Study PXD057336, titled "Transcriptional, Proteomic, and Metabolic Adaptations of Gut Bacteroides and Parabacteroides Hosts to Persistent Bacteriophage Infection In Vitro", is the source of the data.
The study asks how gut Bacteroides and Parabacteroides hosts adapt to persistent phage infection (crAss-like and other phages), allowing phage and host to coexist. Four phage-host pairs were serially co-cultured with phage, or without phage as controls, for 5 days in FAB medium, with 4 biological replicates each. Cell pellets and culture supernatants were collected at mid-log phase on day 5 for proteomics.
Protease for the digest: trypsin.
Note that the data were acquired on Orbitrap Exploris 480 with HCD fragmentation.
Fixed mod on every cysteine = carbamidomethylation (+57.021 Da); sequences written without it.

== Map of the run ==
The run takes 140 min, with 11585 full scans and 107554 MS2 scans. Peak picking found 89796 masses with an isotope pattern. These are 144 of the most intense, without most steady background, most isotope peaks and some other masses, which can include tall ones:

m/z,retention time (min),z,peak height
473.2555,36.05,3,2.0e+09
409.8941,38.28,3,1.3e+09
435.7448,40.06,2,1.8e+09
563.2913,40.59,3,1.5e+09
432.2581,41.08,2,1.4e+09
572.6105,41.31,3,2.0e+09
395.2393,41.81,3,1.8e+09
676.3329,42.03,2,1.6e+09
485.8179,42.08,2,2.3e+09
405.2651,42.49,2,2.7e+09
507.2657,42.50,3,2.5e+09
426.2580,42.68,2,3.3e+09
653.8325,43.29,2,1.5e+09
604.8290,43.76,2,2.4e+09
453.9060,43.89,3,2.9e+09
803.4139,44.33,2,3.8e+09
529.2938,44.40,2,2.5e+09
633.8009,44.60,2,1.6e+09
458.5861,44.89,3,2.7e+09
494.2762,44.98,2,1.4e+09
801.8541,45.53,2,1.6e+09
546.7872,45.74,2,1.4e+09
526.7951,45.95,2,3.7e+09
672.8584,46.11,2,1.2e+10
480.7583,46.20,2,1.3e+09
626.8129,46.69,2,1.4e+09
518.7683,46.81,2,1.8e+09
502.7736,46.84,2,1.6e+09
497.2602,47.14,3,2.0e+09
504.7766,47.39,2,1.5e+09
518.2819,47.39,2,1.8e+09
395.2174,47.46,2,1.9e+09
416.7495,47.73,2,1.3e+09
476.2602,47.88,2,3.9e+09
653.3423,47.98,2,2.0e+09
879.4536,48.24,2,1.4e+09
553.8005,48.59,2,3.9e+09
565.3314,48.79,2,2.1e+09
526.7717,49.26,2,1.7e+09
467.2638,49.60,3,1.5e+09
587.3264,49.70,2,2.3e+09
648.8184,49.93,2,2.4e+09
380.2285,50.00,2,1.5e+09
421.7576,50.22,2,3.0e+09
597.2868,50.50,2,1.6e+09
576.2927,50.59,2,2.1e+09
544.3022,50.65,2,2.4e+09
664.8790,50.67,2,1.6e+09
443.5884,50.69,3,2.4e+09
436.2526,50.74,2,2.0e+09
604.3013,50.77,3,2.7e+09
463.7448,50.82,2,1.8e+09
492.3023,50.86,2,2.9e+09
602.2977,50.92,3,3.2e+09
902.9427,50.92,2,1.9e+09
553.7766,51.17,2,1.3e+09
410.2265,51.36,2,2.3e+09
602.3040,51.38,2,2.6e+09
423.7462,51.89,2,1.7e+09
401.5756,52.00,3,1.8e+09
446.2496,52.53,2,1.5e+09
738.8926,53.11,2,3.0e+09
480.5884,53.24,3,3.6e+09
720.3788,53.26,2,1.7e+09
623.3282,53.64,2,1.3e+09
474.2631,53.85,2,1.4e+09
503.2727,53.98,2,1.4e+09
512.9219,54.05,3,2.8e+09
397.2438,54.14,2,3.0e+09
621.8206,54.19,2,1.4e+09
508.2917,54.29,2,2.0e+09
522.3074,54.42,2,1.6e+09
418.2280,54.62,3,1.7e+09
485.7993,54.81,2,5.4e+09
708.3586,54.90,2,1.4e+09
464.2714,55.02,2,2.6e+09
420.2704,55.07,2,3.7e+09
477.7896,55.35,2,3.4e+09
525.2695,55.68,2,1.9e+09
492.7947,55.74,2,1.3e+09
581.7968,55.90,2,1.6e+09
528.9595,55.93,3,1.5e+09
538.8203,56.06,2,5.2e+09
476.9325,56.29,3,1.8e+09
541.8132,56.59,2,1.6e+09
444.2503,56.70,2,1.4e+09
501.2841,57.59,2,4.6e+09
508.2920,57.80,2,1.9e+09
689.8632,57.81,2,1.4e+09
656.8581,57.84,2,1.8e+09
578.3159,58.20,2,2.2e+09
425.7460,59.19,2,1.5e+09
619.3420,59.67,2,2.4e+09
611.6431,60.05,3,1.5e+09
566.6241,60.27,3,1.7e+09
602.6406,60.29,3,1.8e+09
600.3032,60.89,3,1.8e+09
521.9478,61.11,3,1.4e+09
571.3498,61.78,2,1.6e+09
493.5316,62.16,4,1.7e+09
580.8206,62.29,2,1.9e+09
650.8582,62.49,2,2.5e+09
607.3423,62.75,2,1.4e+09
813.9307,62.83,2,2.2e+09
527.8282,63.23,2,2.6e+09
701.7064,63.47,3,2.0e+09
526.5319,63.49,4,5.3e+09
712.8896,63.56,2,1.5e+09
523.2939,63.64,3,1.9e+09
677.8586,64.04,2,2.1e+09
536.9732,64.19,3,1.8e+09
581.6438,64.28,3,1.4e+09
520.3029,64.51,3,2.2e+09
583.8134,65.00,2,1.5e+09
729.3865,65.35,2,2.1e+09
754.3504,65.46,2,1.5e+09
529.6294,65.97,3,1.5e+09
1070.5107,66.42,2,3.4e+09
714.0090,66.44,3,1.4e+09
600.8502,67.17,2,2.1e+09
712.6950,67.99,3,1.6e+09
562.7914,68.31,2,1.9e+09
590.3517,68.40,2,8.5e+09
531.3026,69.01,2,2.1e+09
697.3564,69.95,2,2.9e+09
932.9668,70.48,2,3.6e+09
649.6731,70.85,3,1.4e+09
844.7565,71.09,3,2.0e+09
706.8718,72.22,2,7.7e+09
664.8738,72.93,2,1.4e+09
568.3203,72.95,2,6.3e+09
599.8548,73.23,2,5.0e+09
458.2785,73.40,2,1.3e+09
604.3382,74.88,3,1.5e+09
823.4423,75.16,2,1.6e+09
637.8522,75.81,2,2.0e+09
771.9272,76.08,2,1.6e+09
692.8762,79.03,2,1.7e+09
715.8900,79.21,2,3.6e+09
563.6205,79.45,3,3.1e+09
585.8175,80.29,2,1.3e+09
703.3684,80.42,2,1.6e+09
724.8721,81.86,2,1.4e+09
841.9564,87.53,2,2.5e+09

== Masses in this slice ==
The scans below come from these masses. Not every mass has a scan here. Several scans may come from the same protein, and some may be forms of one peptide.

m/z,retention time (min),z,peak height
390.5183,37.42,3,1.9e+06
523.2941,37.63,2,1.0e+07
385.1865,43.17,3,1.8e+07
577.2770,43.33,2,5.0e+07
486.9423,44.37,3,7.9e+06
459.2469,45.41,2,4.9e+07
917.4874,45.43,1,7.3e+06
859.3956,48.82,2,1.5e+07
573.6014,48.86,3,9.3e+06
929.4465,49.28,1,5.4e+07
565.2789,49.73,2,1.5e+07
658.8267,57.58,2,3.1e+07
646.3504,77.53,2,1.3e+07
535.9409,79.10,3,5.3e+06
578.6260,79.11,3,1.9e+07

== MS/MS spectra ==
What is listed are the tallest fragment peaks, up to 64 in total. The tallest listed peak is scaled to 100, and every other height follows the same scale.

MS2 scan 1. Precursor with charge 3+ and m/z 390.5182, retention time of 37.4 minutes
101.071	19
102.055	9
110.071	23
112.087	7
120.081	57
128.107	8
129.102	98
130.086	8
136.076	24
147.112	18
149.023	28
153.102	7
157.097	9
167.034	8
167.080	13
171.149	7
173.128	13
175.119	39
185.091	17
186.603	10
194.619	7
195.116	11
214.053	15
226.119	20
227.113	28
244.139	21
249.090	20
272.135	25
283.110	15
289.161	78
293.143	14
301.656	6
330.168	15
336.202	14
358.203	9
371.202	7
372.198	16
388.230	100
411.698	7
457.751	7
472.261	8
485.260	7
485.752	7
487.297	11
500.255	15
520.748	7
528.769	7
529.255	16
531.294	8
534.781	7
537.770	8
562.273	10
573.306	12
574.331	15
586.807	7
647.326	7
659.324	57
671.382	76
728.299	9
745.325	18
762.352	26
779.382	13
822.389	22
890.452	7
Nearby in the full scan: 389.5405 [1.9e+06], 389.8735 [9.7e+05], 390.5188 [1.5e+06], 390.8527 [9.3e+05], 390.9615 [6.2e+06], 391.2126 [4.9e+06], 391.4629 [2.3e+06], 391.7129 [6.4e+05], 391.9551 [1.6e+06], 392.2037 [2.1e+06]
Best candidate: VTM(ox)YPSYHR
Est. probability: 0.99
Peaks accounted for:
H immonium: 110.071
R-NH3 immonium: 112.087
Y immonium: 136.076
a(2): 173.128
y(1): 175.119
y(5)^2+: 330.168
y(6)^2+: 411.698
y(4): 562.273
y(5): 659.324
y(6): 822.389
Probable co-eluting peptide: SRQQFDKPSVVNR (4+), giving b(2) 244.139, y(2) 289.161, b(3) 372.198, y(3) 388.230, y(4) 487.297, b(4) 500.255, y(5) 574.331, b(5) 647.326, y(6) 671.382, b(6) 762.352, b(7) 890.452

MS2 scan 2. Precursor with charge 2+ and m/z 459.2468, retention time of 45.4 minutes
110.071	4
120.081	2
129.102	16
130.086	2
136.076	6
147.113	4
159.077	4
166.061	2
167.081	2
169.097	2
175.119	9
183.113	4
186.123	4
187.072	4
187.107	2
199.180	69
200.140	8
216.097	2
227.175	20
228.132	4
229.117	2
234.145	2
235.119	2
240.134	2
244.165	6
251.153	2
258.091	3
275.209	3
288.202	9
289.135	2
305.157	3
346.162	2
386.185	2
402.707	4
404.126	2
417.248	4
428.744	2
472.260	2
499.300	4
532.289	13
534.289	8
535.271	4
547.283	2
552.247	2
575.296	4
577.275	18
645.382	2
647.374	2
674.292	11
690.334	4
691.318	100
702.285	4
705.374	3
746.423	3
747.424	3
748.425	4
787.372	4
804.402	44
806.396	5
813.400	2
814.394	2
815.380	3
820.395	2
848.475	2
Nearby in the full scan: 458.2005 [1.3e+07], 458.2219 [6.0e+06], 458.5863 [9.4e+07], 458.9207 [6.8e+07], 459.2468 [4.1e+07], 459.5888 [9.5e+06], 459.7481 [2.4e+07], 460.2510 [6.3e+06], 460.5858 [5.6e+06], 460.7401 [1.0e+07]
Best candidate: ILNCEIR
Est. probability: 0.99
Peaks accounted for:
y(1): 175.119
a(2): 199.180
internal-LN-CO: 200.140
b(2): 227.175
internal-LN: 228.132
y(2): 288.202
y(5)^2+: 346.162
y(6)^2+: 402.707
internal-NCE: 404.126
y(3): 417.248
y(4): 577.275
y(5)-NH3: 674.292
y(5): 691.318
y(6)-NH3: 787.372
y(6): 804.402

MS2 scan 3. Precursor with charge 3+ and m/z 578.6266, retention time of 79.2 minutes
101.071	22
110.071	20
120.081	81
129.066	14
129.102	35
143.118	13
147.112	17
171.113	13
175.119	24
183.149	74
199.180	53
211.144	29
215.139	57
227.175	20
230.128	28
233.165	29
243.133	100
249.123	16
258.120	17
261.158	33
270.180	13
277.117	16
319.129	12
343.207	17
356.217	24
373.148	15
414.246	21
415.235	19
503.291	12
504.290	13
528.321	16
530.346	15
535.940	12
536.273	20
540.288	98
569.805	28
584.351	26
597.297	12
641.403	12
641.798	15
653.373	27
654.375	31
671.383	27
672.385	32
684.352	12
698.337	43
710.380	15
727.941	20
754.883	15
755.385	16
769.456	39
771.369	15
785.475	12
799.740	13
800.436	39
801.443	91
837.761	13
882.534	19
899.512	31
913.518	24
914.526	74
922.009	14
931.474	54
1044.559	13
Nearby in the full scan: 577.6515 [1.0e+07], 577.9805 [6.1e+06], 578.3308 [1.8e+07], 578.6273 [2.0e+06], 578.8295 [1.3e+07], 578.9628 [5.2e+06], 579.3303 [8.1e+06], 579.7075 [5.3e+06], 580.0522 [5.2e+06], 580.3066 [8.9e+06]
Best candidate: GAPILATAHMFNFSEK
Est. probability: 0.90
Peaks accounted for:
a(2): 101.071
H immonium: 110.071
F immonium: 120.081
b(2): 129.066
y(1)-H2O: 129.102
y(1): 147.112
y(14)^3+: 535.940
y(14)^3+ 13C: 536.273
y(11)^2+: 641.798
y(12)^2+: 698.337
y(13)^2+: 754.883
y(13)^2+ 13C: 755.385
y(6): 771.369
Probable co-eluting peptide: LEIFIPNGPR (2+), giving y(1) 175.119, b(2) 243.133, b(3) 356.217, y(5) 540.288, y(6) 653.373, y(7) 800.436

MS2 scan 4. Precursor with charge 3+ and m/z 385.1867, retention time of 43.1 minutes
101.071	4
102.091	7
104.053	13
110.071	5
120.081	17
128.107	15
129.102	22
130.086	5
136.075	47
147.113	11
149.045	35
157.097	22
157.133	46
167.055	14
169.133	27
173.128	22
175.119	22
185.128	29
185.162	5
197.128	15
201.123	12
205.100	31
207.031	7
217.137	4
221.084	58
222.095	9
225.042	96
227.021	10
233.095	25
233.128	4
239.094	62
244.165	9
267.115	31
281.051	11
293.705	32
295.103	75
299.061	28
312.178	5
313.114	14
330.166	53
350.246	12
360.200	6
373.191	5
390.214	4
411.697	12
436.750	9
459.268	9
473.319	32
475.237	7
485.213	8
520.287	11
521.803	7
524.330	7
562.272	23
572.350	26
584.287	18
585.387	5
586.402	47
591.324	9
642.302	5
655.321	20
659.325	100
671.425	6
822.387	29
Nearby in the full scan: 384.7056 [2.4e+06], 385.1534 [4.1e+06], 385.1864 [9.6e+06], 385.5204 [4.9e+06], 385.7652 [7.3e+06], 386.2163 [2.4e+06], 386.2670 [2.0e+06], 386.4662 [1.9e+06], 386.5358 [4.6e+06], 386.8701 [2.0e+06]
Against scan 1, this peptide measures about 15.99 Da lighter. The peaks in common include scan 1's y(1), y(4), y(5), y(5)^2+, y(6) and y(6)^2+.
Best candidate: VTMYPSYHR
Est. probability: 0.99
Peaks accounted for:
M immonium: 104.053
H immonium: 110.071
Y immonium: 136.075
a(2): 173.128
y(1): 175.119
b(2): 201.123
y(2): 312.178
y(5)^2+: 330.166
y(6)^2+: 411.697
y(3): 475.237
internal-PSYH: 485.213
y(4): 562.272
y(5)-NH3: 642.302
y(5): 659.325
y(6): 822.387

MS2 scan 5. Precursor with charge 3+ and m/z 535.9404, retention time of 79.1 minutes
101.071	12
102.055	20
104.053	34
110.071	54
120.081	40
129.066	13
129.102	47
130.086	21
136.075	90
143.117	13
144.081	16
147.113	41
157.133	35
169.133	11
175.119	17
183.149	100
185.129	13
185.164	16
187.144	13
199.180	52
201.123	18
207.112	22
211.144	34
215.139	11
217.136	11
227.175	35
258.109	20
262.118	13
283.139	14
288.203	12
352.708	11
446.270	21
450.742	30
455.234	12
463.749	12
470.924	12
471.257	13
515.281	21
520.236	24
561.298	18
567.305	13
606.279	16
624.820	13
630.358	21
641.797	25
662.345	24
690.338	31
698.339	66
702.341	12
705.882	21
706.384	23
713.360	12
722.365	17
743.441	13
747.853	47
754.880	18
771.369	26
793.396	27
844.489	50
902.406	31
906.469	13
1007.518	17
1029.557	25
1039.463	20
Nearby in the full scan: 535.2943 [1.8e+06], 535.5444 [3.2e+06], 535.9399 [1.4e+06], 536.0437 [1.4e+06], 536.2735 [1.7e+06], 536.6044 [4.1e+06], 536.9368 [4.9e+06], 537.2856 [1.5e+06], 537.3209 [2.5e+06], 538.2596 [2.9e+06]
Compared with scan 3, this peptide measures about 128.06 Da lighter. The two peak together, so the shorter may have broken off the longer in the ion source. Shared peaks include that scan's y(1), y(6), y(11)^2+, y(12)^2+ and y(13)^2+.
Best candidate: PILATAHMFNFSEK
Est. probability: 0.99
Peaks accounted for:
E immonium: 102.055
M immonium: 104.053
H immonium: 110.071
F immonium: 120.081
y(1)-H2O: 129.102
y(1)-NH3: 130.086
y(1): 147.113
a(2): 183.149
b(2): 211.144
b(7)^2+: 352.708
y(8)^2+: 520.236
y(10)^2+: 606.279
y(11)^2+: 641.797
y(12)^2+: 698.339
y(13)^2+: 754.880
y(6): 771.369
y(7): 902.406
y(8): 1039.463

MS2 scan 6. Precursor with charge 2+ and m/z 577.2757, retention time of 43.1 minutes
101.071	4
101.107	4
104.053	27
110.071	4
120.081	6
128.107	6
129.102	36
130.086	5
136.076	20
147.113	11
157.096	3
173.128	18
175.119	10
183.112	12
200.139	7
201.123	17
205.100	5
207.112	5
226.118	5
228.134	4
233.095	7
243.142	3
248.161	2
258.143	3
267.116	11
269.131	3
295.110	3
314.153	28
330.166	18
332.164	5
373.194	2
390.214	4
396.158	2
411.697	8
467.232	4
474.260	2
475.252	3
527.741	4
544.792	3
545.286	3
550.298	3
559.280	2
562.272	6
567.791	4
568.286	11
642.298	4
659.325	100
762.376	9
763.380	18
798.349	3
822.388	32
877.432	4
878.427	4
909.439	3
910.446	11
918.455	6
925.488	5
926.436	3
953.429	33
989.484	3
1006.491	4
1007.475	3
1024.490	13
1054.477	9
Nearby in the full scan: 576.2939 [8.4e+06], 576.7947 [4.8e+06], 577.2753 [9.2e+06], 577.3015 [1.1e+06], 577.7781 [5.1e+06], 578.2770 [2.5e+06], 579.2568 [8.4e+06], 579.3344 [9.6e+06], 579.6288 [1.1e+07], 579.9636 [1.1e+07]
The same neutral mass as scan 4, in a different charge state and at about the same time. Shared peaks include that scan's b(2), y(1), y(4), y(5), y(5)^2+, y(6) and y(6)^2+.
Best candidate: VTMYPSYHR
Est. probability: 0.99
Peaks accounted for:
M immonium: 104.053
H immonium: 110.071
Y immonium: 136.076
a(2): 173.128
y(1): 175.119
b(2)-H2O: 183.112
b(2): 201.123
internal-TM-CO: 205.100
internal-TM: 233.095
internal-MY-CO: 267.116
internal-MY: 295.110
b(3)-H2O: 314.153
y(5)^2+: 330.166
b(3): 332.164
internal-TMY: 396.158
y(6)^2+: 411.697
y(8)^2+: 527.741
y(4): 562.272
y(5)-NH3: 642.298
y(5): 659.325
y(6): 822.388
y(7): 953.429
y(8): 1054.477

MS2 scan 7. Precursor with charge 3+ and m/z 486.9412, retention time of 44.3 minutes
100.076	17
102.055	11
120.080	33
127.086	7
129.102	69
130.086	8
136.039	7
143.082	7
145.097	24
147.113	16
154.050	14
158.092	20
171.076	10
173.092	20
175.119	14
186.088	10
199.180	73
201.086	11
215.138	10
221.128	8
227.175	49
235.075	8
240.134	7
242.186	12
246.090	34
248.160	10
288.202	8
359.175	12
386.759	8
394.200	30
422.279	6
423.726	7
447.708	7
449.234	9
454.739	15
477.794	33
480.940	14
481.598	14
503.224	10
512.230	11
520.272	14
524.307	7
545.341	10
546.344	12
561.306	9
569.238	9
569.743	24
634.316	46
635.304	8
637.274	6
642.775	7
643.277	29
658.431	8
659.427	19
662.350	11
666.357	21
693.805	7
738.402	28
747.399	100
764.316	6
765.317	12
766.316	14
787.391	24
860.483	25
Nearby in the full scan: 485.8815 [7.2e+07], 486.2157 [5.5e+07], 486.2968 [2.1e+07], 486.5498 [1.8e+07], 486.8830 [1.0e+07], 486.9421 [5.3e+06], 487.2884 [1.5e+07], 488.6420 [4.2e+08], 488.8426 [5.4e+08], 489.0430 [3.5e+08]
Best candidate: ELLKAELTEEKR
Est. probability: 0.65
Peaks accounted for:
a(1): 102.055
y(1)-NH3: 158.092
y(1): 175.119
a(2): 215.138
p-H2O^3+: 480.940
y(4): 561.306
y(5): 662.350

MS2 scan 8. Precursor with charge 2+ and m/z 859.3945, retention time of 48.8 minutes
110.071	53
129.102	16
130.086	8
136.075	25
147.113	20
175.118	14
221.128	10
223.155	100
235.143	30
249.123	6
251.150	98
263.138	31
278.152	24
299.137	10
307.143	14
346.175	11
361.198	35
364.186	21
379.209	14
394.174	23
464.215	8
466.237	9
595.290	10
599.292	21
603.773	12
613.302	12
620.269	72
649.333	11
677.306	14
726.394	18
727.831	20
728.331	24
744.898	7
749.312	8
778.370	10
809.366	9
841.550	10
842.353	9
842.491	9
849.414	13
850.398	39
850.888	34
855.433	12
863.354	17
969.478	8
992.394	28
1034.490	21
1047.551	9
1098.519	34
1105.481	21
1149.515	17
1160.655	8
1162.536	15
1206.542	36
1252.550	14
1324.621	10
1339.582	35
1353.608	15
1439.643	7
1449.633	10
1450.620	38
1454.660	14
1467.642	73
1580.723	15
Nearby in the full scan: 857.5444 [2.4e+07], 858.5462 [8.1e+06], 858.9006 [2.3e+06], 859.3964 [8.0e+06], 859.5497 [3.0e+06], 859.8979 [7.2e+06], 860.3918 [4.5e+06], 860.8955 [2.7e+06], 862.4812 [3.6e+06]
Best candidate: HIQSFIENEPESCK
Est. probability: 0.99
Peaks accounted for:
H immonium: 110.071
y(1)-H2O: 129.102
y(1)-NH3: 130.086
y(1): 147.113
a(2): 223.155
b(2): 251.150
y(2): 307.143
b(3)-H2O: 361.198
b(3): 379.209
y(3): 394.174
b(4): 466.237
b(5): 613.302
y(5): 620.269
b(6): 726.394
y(6): 749.312
p-NH3^2+: 850.888
b(7): 855.433
y(7): 863.354
b(8): 969.478
y(8): 992.394
b(9): 1098.519
y(9): 1105.481
y(10): 1252.550
b(11): 1324.621
y(11): 1339.582
y(12)-H2O: 1449.633
y(12)-NH3: 1450.620
y(12): 1467.642
y(13): 1580.723

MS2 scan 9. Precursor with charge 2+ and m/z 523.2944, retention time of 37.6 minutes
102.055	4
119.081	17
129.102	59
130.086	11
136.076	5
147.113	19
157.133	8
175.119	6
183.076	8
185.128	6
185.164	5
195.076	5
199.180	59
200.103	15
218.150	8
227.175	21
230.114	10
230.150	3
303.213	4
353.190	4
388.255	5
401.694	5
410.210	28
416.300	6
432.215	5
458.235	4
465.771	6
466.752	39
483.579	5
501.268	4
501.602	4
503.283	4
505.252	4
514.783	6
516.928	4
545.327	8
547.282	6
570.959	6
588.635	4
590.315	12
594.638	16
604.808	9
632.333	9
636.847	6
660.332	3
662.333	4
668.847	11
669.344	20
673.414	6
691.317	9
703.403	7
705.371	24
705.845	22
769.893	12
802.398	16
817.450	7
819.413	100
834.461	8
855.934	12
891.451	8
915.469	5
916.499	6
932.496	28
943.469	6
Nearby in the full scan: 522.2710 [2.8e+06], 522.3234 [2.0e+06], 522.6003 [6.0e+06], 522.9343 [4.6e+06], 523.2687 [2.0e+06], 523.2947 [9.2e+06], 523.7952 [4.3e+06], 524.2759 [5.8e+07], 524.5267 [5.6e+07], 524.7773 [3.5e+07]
Compared with scan 2, this peptide measures about 128.10 Da heavier. Recurring here: scan 2's b(2). Moved by the same mass, divided by the ion's charge: that scan's y(1) to 303.213 (y(2) here), y(2) to 416.300 (y(3) here), y(4) to 705.371 (y(5) here), y(5) to 819.413 (y(6) here), y(5)^2+ to 410.210 (y(6)^2+ here).
Best candidate: ILNCEIRK
Est. probability: 0.99
Peaks accounted for:
E immonium: 102.055
y(1)-H2O: 129.102
y(1)-NH3: 130.086
y(1): 147.113
a(2): 199.180
b(2): 227.175
y(2): 303.213
y(5)^2+: 353.190
y(6)-NH3^2+: 401.694
y(6)^2+: 410.210
y(3): 416.300
y(7)-NH3^2+: 458.235
y(7)^2+: 466.752
p-NH3^2+: 514.783
y(5): 705.371
y(6): 819.413
y(7)-NH3: 915.469
y(7): 932.496

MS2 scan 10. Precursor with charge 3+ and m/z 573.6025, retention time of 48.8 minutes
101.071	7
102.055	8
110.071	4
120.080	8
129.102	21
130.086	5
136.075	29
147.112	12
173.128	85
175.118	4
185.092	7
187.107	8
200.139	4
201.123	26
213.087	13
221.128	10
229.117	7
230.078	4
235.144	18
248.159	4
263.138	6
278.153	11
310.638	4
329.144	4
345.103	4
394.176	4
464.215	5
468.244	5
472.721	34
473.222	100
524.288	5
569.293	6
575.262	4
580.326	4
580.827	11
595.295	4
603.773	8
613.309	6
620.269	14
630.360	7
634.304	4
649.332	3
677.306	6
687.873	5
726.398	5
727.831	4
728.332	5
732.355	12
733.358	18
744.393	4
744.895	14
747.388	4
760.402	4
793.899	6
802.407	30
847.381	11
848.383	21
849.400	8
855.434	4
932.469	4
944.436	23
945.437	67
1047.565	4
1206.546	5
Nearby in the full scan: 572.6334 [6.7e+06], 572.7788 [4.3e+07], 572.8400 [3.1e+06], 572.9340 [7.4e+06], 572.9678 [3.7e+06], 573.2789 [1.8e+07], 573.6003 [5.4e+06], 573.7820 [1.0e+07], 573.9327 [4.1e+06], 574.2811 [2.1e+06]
Best candidate: HIQSFIENEPESCK isolated at M+1
Est. probability: 0.80
Peaks accounted for:
Q immonium: 101.071
E immonium: 102.055
H immonium: 110.071
F immonium: 120.080
y(1)-H2O: 129.102
y(1)-NH3: 130.086
y(1): 147.112
y(5)^2+: 310.638
y(3): 394.176
b(5)-H2O: 595.295
b(5): 613.309
y(5): 620.269
b(6): 726.398
b(7): 855.434

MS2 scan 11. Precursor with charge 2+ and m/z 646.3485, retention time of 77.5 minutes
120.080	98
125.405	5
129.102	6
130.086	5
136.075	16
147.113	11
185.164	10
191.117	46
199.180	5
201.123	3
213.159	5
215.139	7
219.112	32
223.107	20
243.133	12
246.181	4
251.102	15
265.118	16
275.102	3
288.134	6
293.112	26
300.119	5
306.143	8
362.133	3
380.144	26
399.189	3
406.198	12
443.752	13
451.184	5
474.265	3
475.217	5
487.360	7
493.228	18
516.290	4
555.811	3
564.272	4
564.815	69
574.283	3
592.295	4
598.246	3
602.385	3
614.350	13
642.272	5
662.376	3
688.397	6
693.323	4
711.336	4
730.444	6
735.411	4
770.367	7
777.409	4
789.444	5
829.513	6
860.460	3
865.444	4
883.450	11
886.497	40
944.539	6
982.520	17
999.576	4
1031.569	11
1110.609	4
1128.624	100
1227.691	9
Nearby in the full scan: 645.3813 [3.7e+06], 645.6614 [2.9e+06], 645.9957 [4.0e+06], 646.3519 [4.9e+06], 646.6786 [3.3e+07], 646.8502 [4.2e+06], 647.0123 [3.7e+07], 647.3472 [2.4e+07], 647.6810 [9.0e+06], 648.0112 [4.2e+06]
Best candidate: EYLPTTIELGR
Est. probability: 0.95
Next best: YELPTTIELGR [0.05]
The order of two neighbouring residues is in doubt.
Peaks accounted for (first sequence):
Y immonium: 136.075
a(2): 265.118
b(2)-H2O: 275.102
b(2): 293.112
b(3): 406.198
y(8)^2+: 443.752
y(4): 474.265
y(6): 688.397
y(7): 789.444
y(8): 886.497
y(9): 999.576
Probable co-eluting peptide: FASYELVPSDVQDKLVK (3+), giving y(1) 147.113, b(2) 219.112, y(2) 246.181, b(3) 306.143, y(4) 487.360, b(5) 598.246, y(5) 602.385, b(6) 711.336, y(6) 730.444, y(7) 829.513, y(8) 944.539, y(9) 1031.569, y(10) 1128.624, y(11) 1227.691

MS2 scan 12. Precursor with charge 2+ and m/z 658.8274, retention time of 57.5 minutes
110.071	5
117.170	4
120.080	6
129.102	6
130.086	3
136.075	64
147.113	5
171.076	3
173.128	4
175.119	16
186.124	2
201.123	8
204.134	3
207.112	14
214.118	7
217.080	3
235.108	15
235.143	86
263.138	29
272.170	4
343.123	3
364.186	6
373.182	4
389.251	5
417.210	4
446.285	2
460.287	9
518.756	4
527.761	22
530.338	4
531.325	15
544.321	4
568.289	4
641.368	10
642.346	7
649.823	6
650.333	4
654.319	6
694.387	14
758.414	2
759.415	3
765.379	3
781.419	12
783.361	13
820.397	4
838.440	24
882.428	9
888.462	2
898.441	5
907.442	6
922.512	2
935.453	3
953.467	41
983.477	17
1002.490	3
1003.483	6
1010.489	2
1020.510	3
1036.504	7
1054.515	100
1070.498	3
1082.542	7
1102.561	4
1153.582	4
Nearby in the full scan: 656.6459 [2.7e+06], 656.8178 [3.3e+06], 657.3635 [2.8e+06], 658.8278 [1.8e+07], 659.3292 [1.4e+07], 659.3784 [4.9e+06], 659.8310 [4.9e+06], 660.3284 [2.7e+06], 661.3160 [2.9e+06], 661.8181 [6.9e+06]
Best candidate: SFVTVEYQSTR
Est. probability: 0.99
Peaks accounted for:
F immonium: 120.080
Y immonium: 136.075
y(1): 175.119
a(2): 207.112
b(2): 235.108
b(4)-H2O: 417.210
p-H2O^2+: 649.823
y(5): 654.319
y(6): 783.361
y(7): 882.428
y(8): 983.477
y(9): 1082.542

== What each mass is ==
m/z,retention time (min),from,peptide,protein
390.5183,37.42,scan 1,VTM(ox)YPSYHR,GNAT family N-acetyltransferase (A0A4Q5HHC0)
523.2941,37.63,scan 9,ILNCEIRK,GNAT family N-acetyltransferase (A0A4Q5HHC0)
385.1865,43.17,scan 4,VTMYPSYHR,GNAT family N-acetyltransferase (A0A4Q5HHC0)
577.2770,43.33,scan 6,VTMYPSYHR,GNAT family N-acetyltransferase (A0A4Q5HHC0)
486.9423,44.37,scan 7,ELLKAELTEEKR (uncertain),"GNAT family N-acetyltransferase (A0A4Q5HHC0), if the peptide is right"
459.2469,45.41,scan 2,ILNCEIR,GNAT family N-acetyltransferase (A0A4Q5HHC0)
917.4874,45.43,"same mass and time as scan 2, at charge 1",ILNCEIR,GNAT family N-acetyltransferase (A0A4Q5HHC0)
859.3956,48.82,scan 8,HIQSFIENEPESCK,GNAT family N-acetyltransferase (A0A4Q5HHC0)
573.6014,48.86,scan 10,HIQSFIENEPESCK isolated at M+1 (uncertain),"GNAT family N-acetyltransferase (A0A4Q5HHC0), if the peptide is right"
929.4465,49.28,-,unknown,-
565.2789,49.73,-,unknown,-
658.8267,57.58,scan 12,SFVTVEYQSTR,GNAT family N-acetyltransferase (A0A4Q5HHC0)
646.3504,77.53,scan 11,EYLPTTIELGR,GNAT family N-acetyltransferase (A0A4Q5HHC0)
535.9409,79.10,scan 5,PILATAHMFNFSEK,GNAT family N-acetyltransferase (A0A4Q5HHC0)
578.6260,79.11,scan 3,GAPILATAHMFNFSEK,GNAT family N-acetyltransferase (A0A4Q5HHC0)

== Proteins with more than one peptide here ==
- Scans 1, 2, 3, 4, 5, 6, 8, 9, 11 and 12: 8 peptides of GNAT family N-acetyltransferase (EAJ06_08340, A0A4Q5HHC0, Bacteroides intestinalis). These scans cover residues 110-125, 129-150, 183-191, 242-249 and 302-315 of its 328 residues. Scans 7 and 10 may belong here too.